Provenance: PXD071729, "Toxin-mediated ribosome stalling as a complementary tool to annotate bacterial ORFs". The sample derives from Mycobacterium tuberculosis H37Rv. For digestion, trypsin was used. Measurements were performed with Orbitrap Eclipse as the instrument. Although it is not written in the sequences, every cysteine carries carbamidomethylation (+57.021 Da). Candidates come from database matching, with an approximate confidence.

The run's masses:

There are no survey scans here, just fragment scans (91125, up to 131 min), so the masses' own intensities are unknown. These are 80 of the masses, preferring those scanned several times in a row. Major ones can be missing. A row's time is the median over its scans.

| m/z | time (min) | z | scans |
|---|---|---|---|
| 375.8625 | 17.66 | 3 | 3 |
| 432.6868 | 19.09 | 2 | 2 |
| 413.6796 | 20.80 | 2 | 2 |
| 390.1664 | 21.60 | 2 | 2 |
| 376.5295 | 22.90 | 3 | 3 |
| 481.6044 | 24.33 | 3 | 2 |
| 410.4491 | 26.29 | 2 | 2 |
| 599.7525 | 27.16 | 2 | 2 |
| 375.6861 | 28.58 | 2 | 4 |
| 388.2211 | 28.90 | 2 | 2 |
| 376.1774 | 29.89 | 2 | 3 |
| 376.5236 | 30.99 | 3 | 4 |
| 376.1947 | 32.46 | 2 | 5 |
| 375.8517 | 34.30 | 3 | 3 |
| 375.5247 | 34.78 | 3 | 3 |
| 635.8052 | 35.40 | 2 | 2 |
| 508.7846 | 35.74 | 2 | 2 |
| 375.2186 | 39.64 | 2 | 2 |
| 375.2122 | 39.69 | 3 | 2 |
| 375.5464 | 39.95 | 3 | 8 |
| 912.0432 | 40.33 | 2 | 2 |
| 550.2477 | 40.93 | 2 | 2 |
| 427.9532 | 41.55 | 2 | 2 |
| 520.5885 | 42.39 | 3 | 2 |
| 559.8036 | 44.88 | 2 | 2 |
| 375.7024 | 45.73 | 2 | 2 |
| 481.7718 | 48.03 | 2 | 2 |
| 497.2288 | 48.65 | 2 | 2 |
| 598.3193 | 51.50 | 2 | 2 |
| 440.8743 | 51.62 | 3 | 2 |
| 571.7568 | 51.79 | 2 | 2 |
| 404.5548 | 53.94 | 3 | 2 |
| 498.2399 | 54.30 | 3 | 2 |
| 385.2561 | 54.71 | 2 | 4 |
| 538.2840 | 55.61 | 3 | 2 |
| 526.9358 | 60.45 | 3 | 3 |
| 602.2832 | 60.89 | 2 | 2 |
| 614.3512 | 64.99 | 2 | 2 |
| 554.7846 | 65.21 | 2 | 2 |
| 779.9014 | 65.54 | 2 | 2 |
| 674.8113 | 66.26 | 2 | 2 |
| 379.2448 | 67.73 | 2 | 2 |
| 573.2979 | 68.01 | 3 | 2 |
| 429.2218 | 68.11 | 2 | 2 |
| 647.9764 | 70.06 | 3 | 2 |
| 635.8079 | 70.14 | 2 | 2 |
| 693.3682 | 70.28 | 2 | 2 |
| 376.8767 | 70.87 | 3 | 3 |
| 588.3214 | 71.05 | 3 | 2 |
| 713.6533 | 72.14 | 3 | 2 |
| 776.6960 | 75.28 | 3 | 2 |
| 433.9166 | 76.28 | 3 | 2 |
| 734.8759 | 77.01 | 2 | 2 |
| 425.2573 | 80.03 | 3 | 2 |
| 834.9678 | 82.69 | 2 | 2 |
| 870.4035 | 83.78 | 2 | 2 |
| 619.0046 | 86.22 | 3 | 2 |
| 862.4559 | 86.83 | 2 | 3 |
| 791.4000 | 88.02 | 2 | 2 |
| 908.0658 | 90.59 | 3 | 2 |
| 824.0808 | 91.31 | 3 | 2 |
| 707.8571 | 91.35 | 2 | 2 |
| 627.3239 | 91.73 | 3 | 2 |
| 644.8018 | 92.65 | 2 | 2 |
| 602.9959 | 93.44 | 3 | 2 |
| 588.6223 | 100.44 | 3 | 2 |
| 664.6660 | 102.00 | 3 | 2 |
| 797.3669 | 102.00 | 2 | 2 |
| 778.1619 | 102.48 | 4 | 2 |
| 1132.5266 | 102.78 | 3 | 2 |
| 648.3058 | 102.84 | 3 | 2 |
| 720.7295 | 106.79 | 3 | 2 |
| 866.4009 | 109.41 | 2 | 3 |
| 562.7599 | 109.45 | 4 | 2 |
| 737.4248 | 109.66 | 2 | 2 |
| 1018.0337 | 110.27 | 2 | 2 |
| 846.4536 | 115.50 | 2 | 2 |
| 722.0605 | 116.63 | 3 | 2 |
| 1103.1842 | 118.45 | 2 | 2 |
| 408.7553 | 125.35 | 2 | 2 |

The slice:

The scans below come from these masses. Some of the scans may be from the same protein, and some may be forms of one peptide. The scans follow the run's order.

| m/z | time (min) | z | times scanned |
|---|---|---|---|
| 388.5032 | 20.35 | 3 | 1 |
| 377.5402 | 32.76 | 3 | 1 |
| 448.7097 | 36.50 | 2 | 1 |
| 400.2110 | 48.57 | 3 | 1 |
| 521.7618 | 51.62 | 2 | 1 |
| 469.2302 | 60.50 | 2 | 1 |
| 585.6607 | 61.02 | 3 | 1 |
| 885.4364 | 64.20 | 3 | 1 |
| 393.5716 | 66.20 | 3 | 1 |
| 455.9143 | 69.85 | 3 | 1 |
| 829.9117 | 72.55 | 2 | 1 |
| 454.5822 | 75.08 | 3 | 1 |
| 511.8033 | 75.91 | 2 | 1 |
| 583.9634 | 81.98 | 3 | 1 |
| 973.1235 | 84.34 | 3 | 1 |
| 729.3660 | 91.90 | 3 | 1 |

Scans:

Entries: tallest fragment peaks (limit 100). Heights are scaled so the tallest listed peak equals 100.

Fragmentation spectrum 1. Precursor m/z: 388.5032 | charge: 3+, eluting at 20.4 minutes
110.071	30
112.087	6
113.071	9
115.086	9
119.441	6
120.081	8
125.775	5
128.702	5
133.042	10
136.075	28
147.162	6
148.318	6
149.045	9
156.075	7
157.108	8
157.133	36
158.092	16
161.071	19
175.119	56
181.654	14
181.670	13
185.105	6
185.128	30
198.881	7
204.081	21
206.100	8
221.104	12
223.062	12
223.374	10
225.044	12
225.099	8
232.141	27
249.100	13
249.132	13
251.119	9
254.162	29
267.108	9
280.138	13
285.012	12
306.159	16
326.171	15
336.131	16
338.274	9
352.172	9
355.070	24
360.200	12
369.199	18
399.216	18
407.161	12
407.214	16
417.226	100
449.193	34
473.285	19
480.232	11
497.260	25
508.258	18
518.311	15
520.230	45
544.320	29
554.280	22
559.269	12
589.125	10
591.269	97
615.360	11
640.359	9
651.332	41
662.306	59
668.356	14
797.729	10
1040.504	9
Putative IDs:
1) EHSAACTTMR (prob. 0.85)
Source protein: Phthioceranic/hydroxyphthioceranic acid synthase (pks2, P9WQE9)
Peak annotations: imm H at 110.071, imm R-NH3 at 112.087, imm C(cam) at 133.042, y1-H2O at 157.108, y1-NH3 at 158.092, y1 at 175.119, b2-H2O at 249.100, b2 at 267.108, y2 at 306.159, b3-H2O at 336.131, b4-H2O at 407.161, y3 at 407.214, y8^2+ at 449.193, y4 at 508.258
Further peaks fit a co-eluting peptide: RPYPPGQHGR (3+), giving y2 at 232.141, b2 at 254.162, y3 at 369.199, b3 at 417.226, y4 at 497.260, y5 at 554.280, y6 at 651.332

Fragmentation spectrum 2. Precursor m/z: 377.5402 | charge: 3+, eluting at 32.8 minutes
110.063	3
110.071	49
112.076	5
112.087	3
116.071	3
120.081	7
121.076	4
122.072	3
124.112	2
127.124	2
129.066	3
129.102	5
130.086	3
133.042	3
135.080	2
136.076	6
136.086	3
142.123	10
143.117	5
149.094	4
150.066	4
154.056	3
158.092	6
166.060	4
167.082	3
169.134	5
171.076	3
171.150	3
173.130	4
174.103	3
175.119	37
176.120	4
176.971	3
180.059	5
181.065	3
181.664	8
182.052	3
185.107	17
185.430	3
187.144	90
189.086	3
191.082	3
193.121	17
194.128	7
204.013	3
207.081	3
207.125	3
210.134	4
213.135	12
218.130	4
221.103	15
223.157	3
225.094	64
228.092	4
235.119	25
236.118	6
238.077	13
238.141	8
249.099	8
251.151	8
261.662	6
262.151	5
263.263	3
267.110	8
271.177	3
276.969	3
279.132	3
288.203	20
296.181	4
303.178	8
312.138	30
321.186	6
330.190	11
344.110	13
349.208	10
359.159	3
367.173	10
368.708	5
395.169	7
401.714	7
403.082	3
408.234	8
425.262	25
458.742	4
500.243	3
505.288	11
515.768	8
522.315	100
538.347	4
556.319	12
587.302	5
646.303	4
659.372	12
Putative IDs:
1) TIGAEHPHLR (prob. 0.99)
Source protein: Phthioceranic/hydroxyphthioceranic acid synthase (pks2, P9WQE9)
Peak annotations: imm H at 110.071, imm R-NH3 at 112.087, internal GA at 129.066, y1-NH3 at 158.092, y1 at 175.119, y1 isotope at 176.120, a2 at 187.144, internal HP-CO at 207.125, y3^2+ at 213.135, internal HL-CO at 223.157, internal HP at 235.119, internal EH-H2O at 249.099, internal HL at 251.151, y4^2+ at 261.662, internal EH at 267.110, y2-NH3 at 271.177, y2 at 288.203, y5^2+ at 330.190, internal GAEH at 395.169, y3-NH3 at 408.234, y3 at 425.262, y8^2+ at 458.742, y4-NH3 at 505.288, y4 at 522.315, y5 at 659.372

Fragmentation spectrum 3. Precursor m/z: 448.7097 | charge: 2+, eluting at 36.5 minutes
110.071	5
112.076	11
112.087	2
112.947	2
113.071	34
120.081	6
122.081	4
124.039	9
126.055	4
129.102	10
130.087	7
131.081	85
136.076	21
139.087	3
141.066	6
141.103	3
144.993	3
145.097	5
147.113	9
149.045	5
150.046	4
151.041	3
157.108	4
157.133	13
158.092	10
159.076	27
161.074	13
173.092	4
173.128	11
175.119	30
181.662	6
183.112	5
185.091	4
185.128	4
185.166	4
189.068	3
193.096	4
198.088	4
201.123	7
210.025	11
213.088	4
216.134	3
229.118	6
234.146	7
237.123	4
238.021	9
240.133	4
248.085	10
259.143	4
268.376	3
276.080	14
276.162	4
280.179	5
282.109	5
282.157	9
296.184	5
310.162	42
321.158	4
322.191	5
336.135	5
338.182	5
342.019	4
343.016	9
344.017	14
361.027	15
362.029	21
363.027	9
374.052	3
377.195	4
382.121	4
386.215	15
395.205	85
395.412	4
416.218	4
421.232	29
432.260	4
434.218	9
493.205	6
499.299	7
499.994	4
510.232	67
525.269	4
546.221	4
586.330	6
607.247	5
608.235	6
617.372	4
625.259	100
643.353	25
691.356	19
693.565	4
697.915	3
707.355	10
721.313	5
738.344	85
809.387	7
Putative IDs:
1) SALDDGYR (prob. 0.99)
Source protein: Phthioceranic/hydroxyphthioceranic acid synthase (pks2, P9WQE9)
Peak annotations: imm R-NH3 at 112.087, a2 at 131.081, imm Y at 136.076, b2-H2O at 141.066, y1-H2O at 157.108, internal AL-CO at 157.133, y1-NH3 at 158.092, b2 at 159.076, y1 at 175.119, internal AL at 185.128, internal LD-CO at 201.123, internal LD at 229.118, y2-NH3 at 321.158, y2 at 338.182, y3-H2O at 377.195, y3 at 395.205, y4-NH3 at 493.205, y4 at 510.232, y5-H2O at 607.247, y5-NH3 at 608.235, y5 at 625.259, y6-NH3 at 721.313, y6 at 738.344, y7 at 809.387

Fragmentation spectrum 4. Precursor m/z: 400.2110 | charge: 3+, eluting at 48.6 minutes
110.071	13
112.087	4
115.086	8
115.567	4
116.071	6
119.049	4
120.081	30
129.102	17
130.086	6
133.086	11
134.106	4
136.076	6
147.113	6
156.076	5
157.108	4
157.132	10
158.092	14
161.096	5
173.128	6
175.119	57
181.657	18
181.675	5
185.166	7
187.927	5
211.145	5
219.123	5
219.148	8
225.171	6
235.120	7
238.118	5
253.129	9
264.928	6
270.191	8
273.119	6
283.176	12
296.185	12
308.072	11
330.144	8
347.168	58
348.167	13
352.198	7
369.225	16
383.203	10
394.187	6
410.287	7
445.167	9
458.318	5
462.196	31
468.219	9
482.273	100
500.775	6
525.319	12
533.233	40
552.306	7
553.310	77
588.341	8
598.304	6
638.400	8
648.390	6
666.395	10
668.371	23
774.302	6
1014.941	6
Putative IDs:
1) RLPDALADGDR (prob. 0.99)
Source protein: Phthioceranic/hydroxyphthioceranic acid synthase (pks2, P9WQE9) (or a close relative)
Peak annotations: imm R-NH3 at 112.087, y1-H2O at 157.108, y1-NH3 at 158.092, y1 at 175.119, internal LP at 211.145, b2 at 270.191, y2-NH3 at 273.119, y3-NH3 at 330.144, y3 at 347.168, y4-NH3 at 445.167, y4 at 462.196, b4 at 482.273, a5 at 525.319, y5 at 533.233, b5 at 553.310, a6 at 638.400, b6-H2O at 648.390, b6 at 666.395

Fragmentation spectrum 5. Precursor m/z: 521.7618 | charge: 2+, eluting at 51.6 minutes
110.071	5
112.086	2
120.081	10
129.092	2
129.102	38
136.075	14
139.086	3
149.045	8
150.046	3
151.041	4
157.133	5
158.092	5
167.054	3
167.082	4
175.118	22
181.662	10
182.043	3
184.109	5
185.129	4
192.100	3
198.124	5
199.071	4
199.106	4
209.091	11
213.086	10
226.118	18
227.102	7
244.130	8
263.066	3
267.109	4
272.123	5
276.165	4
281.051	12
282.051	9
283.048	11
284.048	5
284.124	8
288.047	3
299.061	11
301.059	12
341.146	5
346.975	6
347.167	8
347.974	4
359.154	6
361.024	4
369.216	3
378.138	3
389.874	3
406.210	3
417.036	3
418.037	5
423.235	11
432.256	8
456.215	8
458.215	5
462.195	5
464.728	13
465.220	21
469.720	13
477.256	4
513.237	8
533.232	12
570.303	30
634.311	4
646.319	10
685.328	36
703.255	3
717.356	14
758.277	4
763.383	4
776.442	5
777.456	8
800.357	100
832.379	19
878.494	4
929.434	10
Relative to scan 4, the neutral mass is about 156.10 Da lighter. Shared peaks include that scan's y1, y3, y4 and y5.
Putative IDs:
1) LPDALADGDR (prob. 0.99)
Source protein: Phthioceranic/hydroxyphthioceranic acid synthase (pks2, P9WQE9) (or a close relative)
Peak annotations: imm R-NH3 at 112.086, y1-NH3 at 158.092, y1 at 175.118, y3 at 347.167, y9-H2O^2+ at 456.215, y4 at 462.195, y9^2+ at 465.220, y5 at 533.232, y6 at 646.319, y7 at 717.356, y8 at 832.379, y9 at 929.434

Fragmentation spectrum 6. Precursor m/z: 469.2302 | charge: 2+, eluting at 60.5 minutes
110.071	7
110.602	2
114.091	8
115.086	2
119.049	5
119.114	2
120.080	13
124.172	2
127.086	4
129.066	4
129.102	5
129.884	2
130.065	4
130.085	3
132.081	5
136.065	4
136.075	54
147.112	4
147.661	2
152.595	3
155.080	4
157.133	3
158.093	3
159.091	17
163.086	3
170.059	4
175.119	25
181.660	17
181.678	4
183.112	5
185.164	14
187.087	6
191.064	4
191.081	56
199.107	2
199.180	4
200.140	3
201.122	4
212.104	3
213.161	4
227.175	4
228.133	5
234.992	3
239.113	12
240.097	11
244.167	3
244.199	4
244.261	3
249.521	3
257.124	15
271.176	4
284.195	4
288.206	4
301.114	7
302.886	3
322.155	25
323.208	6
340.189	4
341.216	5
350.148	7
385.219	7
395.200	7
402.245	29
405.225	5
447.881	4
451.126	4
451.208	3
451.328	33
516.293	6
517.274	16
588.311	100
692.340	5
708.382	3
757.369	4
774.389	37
Putative IDs:
1) YWADNLR (prob. 0.99)
Source protein: Phthioceranic/hydroxyphthioceranic acid synthase (pks2, P9WQE9)
Peak annotations: imm Y at 136.075, y1-NH3 at 158.093, imm W at 159.091, y1 at 175.119, internal NL-CO at 200.140, internal NL at 228.133, y2-NH3 at 271.176, y2 at 288.206, internal ADN at 301.114, a2 at 322.155, b2 at 350.148, y3-NH3 at 385.219, y3 at 402.245, y4 at 517.274, y5 at 588.311, y6-NH3 at 757.369, y6 at 774.389

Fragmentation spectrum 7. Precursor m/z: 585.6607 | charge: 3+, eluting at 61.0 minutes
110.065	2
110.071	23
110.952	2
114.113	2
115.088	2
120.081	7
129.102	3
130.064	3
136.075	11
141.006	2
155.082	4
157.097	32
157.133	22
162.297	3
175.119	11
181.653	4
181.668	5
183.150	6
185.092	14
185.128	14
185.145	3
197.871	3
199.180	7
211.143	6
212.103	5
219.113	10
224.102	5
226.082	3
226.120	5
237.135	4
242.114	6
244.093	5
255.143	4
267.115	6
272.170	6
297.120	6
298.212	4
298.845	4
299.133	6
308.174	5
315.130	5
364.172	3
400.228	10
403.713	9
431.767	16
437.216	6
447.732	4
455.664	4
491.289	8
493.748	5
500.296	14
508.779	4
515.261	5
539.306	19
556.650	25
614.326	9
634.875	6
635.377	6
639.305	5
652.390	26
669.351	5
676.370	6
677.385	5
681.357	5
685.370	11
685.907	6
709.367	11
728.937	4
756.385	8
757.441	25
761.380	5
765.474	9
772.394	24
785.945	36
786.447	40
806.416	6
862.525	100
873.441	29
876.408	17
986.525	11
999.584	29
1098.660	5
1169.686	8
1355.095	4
Putative IDs:
1) SPGGSTVAVHPLLGAHVR (prob. 0.99)
Source protein: Phthioceranic/hydroxyphthioceranic acid synthase (pks2, P9WQE9)
Peak annotations: imm H at 110.071, internal PG at 155.082, a2 at 157.097, y1 at 175.119, internal PL-CO at 183.150, b2 at 185.092, internal PL at 211.143, internal PGG at 212.103, b3-H2O at 224.102, internal VH at 237.135, b3 at 242.114, b4 at 299.133, internal AVH at 308.174, y8^2+ at 431.767, y9^2+ at 500.296, y5 at 539.306, y17^3+ at 556.650, b8-H2O at 639.305, y6 at 652.390, b9 at 756.385, y15^2+ at 757.441, y7 at 765.474, y16^2+ at 785.945, y16^2+ isotope at 786.447, y8 at 862.525, y9 at 999.584, y10 at 1098.660, y11 at 1169.686
Further peaks fit a co-eluting peptide: ALLTSAVDQPR (2+), giving b2 at 185.128, y2 at 272.170, b3 at 298.212, y3 at 400.228, y4 at 515.261, y5 at 614.326, y7 at 772.394, y8 at 873.441, y9 at 986.525

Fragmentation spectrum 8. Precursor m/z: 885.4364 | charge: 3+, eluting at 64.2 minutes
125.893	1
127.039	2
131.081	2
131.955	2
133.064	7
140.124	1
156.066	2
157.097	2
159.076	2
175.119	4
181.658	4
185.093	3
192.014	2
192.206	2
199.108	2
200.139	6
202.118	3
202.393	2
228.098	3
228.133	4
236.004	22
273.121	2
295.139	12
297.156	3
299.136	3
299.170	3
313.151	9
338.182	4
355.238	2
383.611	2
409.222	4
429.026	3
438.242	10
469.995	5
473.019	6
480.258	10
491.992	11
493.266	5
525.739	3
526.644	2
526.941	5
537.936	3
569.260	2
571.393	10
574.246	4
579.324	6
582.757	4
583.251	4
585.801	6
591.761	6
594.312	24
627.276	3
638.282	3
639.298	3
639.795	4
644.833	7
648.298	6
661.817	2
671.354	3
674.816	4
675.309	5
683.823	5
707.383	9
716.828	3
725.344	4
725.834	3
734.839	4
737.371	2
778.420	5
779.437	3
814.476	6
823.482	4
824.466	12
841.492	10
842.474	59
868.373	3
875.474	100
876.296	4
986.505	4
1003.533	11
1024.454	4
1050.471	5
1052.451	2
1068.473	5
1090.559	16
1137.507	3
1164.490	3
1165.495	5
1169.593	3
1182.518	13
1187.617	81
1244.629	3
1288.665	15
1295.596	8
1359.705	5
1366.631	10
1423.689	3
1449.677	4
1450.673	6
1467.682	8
Putative IDs:
1) GTSANQDGHTVNIATPSQPAQVAAYR (prob. 0.99)
Source protein: Phthioceranic/hydroxyphthioceranic acid synthase (pks2, P9WQE9)
Peak annotations: a2 at 131.081, internal PS-CO at 157.097, b2 at 159.076, y1 at 175.119, internal PS at 185.093, internal TP at 199.108, internal NI-CO at 200.139, b3-H2O at 228.098, internal NI at 228.133, internal SAN at 273.121, internal PSQ-H2O at 295.139, internal QPA at 297.156, b4-H2O at 299.136, internal NIA at 299.170, internal PSQ at 313.151, y2 at 338.182, y3 at 409.222, y8^2+ at 438.242, y4 at 480.258, b11-H2O^2+ at 525.739, y5 at 579.324, b12-H2O^2+ at 582.757, b12-NH3^2+ at 583.251, y11-NH3^2+ at 585.801, b12^2+ at 591.761, y11^2+ at 594.312, b13-H2O^2+ at 639.298, b13-NH3^2+ at 639.795, y12^2+ at 644.833, b13^2+ at 648.298, y13-H2O^2+ at 671.354, b14-H2O^2+ at 674.816, b14-NH3^2+ at 675.309, b14^2+ at 683.823, y6 at 707.383, b15-H2O^2+ at 725.344, b15-NH3^2+ at 725.834, y7 at 778.420, y8 at 875.474, y9-NH3 at 986.505, y9 at 1003.533, b11-H2O at 1050.471, b11 at 1068.473, y10 at 1090.559, b12-H2O at 1164.490, b12-NH3 at 1165.495, y22^2+ at 1169.593, b12 at 1182.518, y11 at 1187.617, y12 at 1288.665, b13 at 1295.596, y13 at 1359.705, b14 at 1366.631, b15-H2O at 1449.677, b15-NH3 at 1450.673, b15 at 1467.682

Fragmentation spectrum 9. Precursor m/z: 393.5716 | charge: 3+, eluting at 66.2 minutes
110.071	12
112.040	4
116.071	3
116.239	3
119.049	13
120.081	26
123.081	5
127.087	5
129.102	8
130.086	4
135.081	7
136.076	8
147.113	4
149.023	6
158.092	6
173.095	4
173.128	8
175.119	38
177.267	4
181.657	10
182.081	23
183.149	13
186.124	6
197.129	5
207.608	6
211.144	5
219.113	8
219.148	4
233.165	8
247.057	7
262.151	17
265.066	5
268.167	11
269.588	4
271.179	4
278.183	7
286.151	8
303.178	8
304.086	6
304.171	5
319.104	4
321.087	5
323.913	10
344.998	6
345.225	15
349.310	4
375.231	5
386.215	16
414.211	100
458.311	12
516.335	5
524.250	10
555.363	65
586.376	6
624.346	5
Putative IDs:
1) REQPLPLGLR (prob. 0.99)
Source protein: Phthioceranic/hydroxyphthioceranic acid synthase (pks2, P9WQE9)
Peak annotations: y1-NH3 at 158.092, y1 at 175.119, internal PL-CO at 183.149, b3^2+ at 207.608, internal PL at 211.144, internal PLG at 268.167, y2-NH3 at 271.179, y5^2+ at 278.183, b2 at 286.151, y3 at 345.225, a3 at 386.215, b3 at 414.211, y4 at 458.311, y5 at 555.363, b5 at 624.346

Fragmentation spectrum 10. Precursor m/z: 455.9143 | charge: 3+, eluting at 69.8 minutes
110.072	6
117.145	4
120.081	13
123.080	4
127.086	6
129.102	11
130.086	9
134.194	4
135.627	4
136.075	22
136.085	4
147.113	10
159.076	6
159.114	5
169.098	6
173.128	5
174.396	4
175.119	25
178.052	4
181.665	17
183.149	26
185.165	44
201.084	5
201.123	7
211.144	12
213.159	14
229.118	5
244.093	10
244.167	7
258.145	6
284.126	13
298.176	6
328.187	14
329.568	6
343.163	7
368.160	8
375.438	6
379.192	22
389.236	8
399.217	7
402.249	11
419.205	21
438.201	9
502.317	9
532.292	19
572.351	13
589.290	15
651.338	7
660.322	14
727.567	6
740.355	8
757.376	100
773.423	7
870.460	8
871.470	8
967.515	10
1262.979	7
Putative IDs:
1) LVDAPLPAW(kyn)SHR (prob. 0.90)
Source protein: Phthioceranic/hydroxyphthioceranic acid synthase (pks2, P9WQE9)
Peak annotations: imm H at 110.072, internal AP at 169.098, y1 at 175.119, internal PL-CO at 183.149, a2 at 185.165, internal PL at 211.144, b2 at 213.159, internal DAP at 284.126, b3 at 328.187, y6^2+ at 379.192, y4 at 589.290, y5 at 660.322, y6-NH3 at 740.355, y6 at 757.376, y7 at 870.460, y7 isotope at 871.470, b9 at 967.515

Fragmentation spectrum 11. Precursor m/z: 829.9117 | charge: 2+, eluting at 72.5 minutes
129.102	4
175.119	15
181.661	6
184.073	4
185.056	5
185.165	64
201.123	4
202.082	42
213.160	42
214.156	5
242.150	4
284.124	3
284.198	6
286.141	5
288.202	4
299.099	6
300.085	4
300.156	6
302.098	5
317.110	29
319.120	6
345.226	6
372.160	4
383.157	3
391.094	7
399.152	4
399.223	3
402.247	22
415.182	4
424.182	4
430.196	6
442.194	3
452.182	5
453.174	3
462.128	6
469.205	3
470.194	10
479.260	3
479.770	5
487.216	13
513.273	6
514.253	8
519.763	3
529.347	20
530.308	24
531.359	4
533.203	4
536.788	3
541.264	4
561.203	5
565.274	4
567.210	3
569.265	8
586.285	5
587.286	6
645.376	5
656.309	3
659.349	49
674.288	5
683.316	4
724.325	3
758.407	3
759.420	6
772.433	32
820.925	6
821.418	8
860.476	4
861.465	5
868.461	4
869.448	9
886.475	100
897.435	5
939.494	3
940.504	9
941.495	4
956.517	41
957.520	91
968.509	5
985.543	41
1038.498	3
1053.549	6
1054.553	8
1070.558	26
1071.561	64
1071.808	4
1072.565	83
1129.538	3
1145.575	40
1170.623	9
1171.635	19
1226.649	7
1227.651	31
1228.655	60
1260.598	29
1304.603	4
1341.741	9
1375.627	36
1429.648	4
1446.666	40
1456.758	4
Putative IDs:
1) VLADDCVNLEQGGLR (prob. 0.99)
Source protein: Phthioceranic/hydroxyphthioceranic acid synthase (pks2, P9WQE9)
Peak annotations: y1 at 175.119, a2 at 185.165, b2 at 213.160, b3 at 284.198, y2 at 288.202, internal LAD at 300.156, internal ADD at 302.098, y3 at 345.226, internal DDC at 391.094, b4 at 399.223, y4 at 402.247, internal LADD at 415.182, internal ADDC at 462.128, y5-NH3 at 513.273, b5 at 514.253, y5 at 530.308, y6 at 659.349, b6 at 674.288, y7 at 772.433, y8-H2O at 868.461, y8-NH3 at 869.448, y8 at 886.475, y9-NH3 at 968.509, y9 at 985.543, y10 at 1145.575, y11 at 1260.598, y12 at 1375.627, y13-NH3 at 1429.648, y13 at 1446.666
Further peaks fit a co-eluting peptide: NSDLGVNPTNDGALIR (2+), giving b2 at 202.082, b3 at 317.110, b4 at 430.196, b5 at 487.216, y5 at 529.347, b6 at 586.285, y9 at 956.517, y10 at 1070.558, y12 at 1226.649

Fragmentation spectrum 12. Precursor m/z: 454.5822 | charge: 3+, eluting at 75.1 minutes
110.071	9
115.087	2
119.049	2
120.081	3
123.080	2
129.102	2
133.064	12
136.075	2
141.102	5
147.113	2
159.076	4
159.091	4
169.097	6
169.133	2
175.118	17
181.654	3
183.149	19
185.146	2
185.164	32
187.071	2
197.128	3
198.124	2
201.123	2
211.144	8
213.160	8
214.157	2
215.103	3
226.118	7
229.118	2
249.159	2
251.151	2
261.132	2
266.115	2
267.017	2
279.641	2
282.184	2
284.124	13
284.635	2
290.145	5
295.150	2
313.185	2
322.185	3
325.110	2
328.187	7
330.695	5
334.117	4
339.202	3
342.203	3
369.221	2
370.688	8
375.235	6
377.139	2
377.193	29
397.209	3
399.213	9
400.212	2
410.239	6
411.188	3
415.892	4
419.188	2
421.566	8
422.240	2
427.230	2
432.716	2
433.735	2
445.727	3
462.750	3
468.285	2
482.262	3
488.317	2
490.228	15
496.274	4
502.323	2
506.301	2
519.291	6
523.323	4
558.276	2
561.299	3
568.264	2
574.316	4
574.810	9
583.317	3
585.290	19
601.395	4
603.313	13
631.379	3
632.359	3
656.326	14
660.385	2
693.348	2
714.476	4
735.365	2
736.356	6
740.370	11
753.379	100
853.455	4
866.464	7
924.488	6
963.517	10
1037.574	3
Relative to scan 10, this peptide measures about 4.00 Da lighter. Recurring here: scan 10's b2, b3 and y1. Shifted by that mass, divided by the ion's charge: scan 10's y4 to 585.290, y5 to 656.326, y6 to 753.379, y6^2+ to 377.193, y7 to 866.464.
Putative IDs:
1) LVDAPLPAWSHR (prob. 0.99)
Source protein: Phthioceranic/hydroxyphthioceranic acid synthase (pks2, P9WQE9)
Peak annotations: imm H at 110.071, internal AP-CO at 141.102, internal DA-CO at 159.076, imm W at 159.091, internal AP at 169.097, y1 at 175.118, internal PL-CO at 183.149, a2 at 185.164, internal DA at 187.071, internal PL at 211.144, b2 at 213.160, internal VD at 215.103, internal APL at 282.184, internal DAP at 284.124, y4-NH3^2+ at 284.635, y2-NH3 at 295.150, b3 at 328.187, y6^2+ at 377.193, internal DAPL at 397.209, y3 at 399.213, y7^2+ at 433.735, a5 at 468.285, y8^2+ at 482.262, b5 at 496.274, y4-NH3 at 568.264, y4 at 585.290, y5 at 656.326, y6-H2O at 735.365, y6-NH3 at 736.356, y6 at 753.379, y7 at 866.464
Further peaks fit a co-eluting peptide: VPQLAIHLAEDR (3+), giving b2 at 197.128, y2 at 290.145, y3 at 419.188, y4 at 490.228, y5 at 603.313, y6 at 740.370, y7 at 853.455, y8 at 924.488, y9 at 1037.574

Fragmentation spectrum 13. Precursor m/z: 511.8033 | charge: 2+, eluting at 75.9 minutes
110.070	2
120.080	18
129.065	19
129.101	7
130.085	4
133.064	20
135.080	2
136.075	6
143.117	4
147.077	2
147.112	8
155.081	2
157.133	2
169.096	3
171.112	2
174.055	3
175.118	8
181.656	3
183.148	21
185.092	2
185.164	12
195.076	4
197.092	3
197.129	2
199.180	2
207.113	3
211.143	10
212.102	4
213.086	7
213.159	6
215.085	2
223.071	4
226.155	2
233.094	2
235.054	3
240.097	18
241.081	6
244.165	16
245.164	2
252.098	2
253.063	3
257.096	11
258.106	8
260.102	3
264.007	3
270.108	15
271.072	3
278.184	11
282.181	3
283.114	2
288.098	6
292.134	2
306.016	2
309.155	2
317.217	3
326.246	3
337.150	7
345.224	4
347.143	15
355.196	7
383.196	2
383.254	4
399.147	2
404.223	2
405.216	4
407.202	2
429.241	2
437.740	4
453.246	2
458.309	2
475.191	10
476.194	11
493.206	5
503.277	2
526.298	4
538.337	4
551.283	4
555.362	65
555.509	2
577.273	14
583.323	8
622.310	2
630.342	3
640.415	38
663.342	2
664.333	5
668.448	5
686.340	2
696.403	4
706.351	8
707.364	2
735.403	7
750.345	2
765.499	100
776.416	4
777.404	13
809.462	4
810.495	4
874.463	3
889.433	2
Relative to scan 9, this peptide measures about 156.10 Da lighter. Recurring here: that scan's y1, y3, y4, y5 and y5^2+. Moved by the same mass: that scan's b3 to 258.106 (b2 here).
Putative IDs:
1) EQPLPLGLR (prob. 0.99)
Source protein: Phthioceranic/hydroxyphthioceranic acid synthase (pks2, P9WQE9)
Peak annotations: y1 at 175.118, b2-H2O at 240.097, b2-NH3 at 241.081, b2 at 258.106, y5^2+ at 278.184, b3-H2O at 337.150, y3 at 345.224, y7^2+ at 383.254, y4 at 458.309, y5-NH3 at 538.337, y5 at 555.362, y6 at 668.448, b7 at 735.403, y7 at 765.499

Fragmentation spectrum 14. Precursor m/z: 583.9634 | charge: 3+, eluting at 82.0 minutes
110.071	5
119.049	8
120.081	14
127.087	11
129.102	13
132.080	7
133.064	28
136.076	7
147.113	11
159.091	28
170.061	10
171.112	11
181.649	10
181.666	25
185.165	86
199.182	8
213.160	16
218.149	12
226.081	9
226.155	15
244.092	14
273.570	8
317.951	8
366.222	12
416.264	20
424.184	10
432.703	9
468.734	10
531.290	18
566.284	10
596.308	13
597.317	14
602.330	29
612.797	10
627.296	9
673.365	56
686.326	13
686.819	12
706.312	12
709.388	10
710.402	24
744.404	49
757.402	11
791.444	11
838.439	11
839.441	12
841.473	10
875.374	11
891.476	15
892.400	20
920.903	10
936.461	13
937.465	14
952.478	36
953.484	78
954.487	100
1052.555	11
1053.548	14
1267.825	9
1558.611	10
Putative IDs:
1) WPLHDDQLAAADQLR with an M+1 precursor (prob. 0.90)
Source protein: Phthioceranic/hydroxyphthioceranic acid synthase (pks2, P9WQE9)
Peak annotations: imm H at 110.071, imm W at 159.091, y3 at 416.264, y4 at 531.290, y5 at 602.330, y6 at 673.365, y7 at 744.404, b7-NH3 at 875.374, b7 at 892.400

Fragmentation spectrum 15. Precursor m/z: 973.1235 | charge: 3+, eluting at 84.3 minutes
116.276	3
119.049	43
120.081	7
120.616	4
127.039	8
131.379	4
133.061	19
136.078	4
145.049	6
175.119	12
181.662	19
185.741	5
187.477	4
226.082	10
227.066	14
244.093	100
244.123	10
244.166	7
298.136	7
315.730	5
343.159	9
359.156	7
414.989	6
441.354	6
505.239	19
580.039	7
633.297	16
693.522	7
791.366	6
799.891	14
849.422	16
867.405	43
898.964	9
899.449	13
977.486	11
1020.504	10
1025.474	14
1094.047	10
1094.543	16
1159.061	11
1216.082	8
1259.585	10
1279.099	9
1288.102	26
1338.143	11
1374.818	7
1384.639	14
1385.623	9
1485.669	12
Putative IDs:
1) DQVGSDEFSGVVVLTGSNTGTPHQGSADR (prob. 0.99)
Source protein: Phthioceranic/hydroxyphthioceranic acid synthase (pks2, P9WQE9)
Peak annotations: imm F at 120.081, y1 at 175.119, b2-H2O at 226.082, b2-NH3 at 227.066, b2 at 244.093, b3 at 343.159, internal VGSD at 359.156, y5 at 505.239, y6 at 633.297, y16-NH3^2+ at 791.366, y16^2+ at 799.891, y17^2+ at 849.422, y8 at 867.405, y18^2+ at 898.964, y21^2+ at 1020.504, y10 at 1025.474, y22^2+ at 1094.047, y22^2+ isotope at 1094.543, y24^2+ at 1216.082, y25^2+ at 1259.585, b26^2+ at 1279.099, y26^2+ at 1288.102, y14 at 1384.639, y15 at 1485.669

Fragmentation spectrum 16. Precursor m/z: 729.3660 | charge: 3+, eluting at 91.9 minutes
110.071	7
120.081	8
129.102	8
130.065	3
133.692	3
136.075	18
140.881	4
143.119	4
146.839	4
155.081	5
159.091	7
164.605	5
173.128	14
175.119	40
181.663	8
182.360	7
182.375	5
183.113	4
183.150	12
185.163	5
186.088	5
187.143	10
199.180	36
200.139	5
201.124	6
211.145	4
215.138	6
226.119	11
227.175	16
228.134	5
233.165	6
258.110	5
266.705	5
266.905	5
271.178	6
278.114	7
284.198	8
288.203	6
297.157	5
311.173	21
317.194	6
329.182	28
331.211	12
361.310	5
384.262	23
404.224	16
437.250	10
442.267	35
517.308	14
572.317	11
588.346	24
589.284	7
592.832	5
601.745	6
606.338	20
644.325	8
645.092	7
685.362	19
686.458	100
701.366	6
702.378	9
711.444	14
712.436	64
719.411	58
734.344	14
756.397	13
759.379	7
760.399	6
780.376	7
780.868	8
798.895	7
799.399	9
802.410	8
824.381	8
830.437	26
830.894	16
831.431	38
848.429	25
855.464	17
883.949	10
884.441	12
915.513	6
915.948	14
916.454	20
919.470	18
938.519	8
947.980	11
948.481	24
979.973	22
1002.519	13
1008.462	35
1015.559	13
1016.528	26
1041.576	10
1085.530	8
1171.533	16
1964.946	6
Putative IDs:
1) IHNVAALPGAAYCEMALSAAR (prob. 0.98)
Source protein: Phthioceranic/hydroxyphthioceranic acid synthase (pks2, P9WQE9)
Peak annotations: imm H at 110.071, imm Y at 136.075, y1 at 175.119, internal PGA at 226.119, internal PGAA at 297.157, y3 at 317.194, y4 at 404.224, b9^2+ at 437.250, y5 at 517.308, y6 at 588.346, b6 at 606.338, y7-H2O at 701.366, b7 at 719.411, b14^2+ at 734.344, y8 at 848.429, y9 at 1008.462, b11 at 1015.559, y10 at 1171.533
Further peaks fit a co-eluting peptide: LLGAGITSDAFHM(ox)VAPAADGVR (3+), giving b2 at 227.175, b3 at 284.198, y3 at 331.211, y7 at 685.362, y8 at 756.397, y9 at 855.464

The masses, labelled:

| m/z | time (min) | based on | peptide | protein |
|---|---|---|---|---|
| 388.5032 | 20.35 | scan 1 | EHSAACTTMR | pks2 |
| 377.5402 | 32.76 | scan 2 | TIGAEHPHLR | pks2 |
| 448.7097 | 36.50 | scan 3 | SALDDGYR | pks2 |
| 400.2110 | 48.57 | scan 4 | RLPDALADGDR | pks2 (or a close relative) |
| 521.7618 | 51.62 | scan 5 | LPDALADGDR | pks2 (or a close relative) |
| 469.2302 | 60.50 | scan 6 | YWADNLR | pks2 |
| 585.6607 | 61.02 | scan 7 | SPGGSTVAVHPLLGAHVR | pks2 |
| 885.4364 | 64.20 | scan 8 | GTSANQDGHTVNIATPSQPAQVAAYR | pks2 |
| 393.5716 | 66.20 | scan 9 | REQPLPLGLR | pks2 |
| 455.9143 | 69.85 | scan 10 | LVDAPLPAW(kyn)SHR | pks2 |
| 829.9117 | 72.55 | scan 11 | VLADDCVNLEQGGLR | pks2 |
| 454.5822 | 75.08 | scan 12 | LVDAPLPAWSHR | pks2 |
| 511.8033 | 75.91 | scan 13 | EQPLPLGLR | pks2 |
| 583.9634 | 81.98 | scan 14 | WPLHDDQLAAADQLR with an M+1 precursor | pks2 |
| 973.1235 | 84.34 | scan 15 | DQVGSDEFSGVVVLTGSNTGTPHQGSADR | pks2 |
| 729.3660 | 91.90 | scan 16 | IHNVAALPGAAYCEMALSAAR | pks2 |

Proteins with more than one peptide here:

- Scans 1, 2, 3, 4, 5, 6, 7, 8, 9, 10, 11, 12, 13, 14, 15 and 16: 15 peptides of Phthioceranic/hydroxyphthioceranic acid synthase (pks2, P9WQE9). These scans cover residues 270-280, 287-312, 790-796, 807-814, 848-857, 881-892, 905-922, 949-969, 1250-1303, 1338-1352 and 1357-1366 of its 2126 residues. 2 of the peptides could also come from a close relative.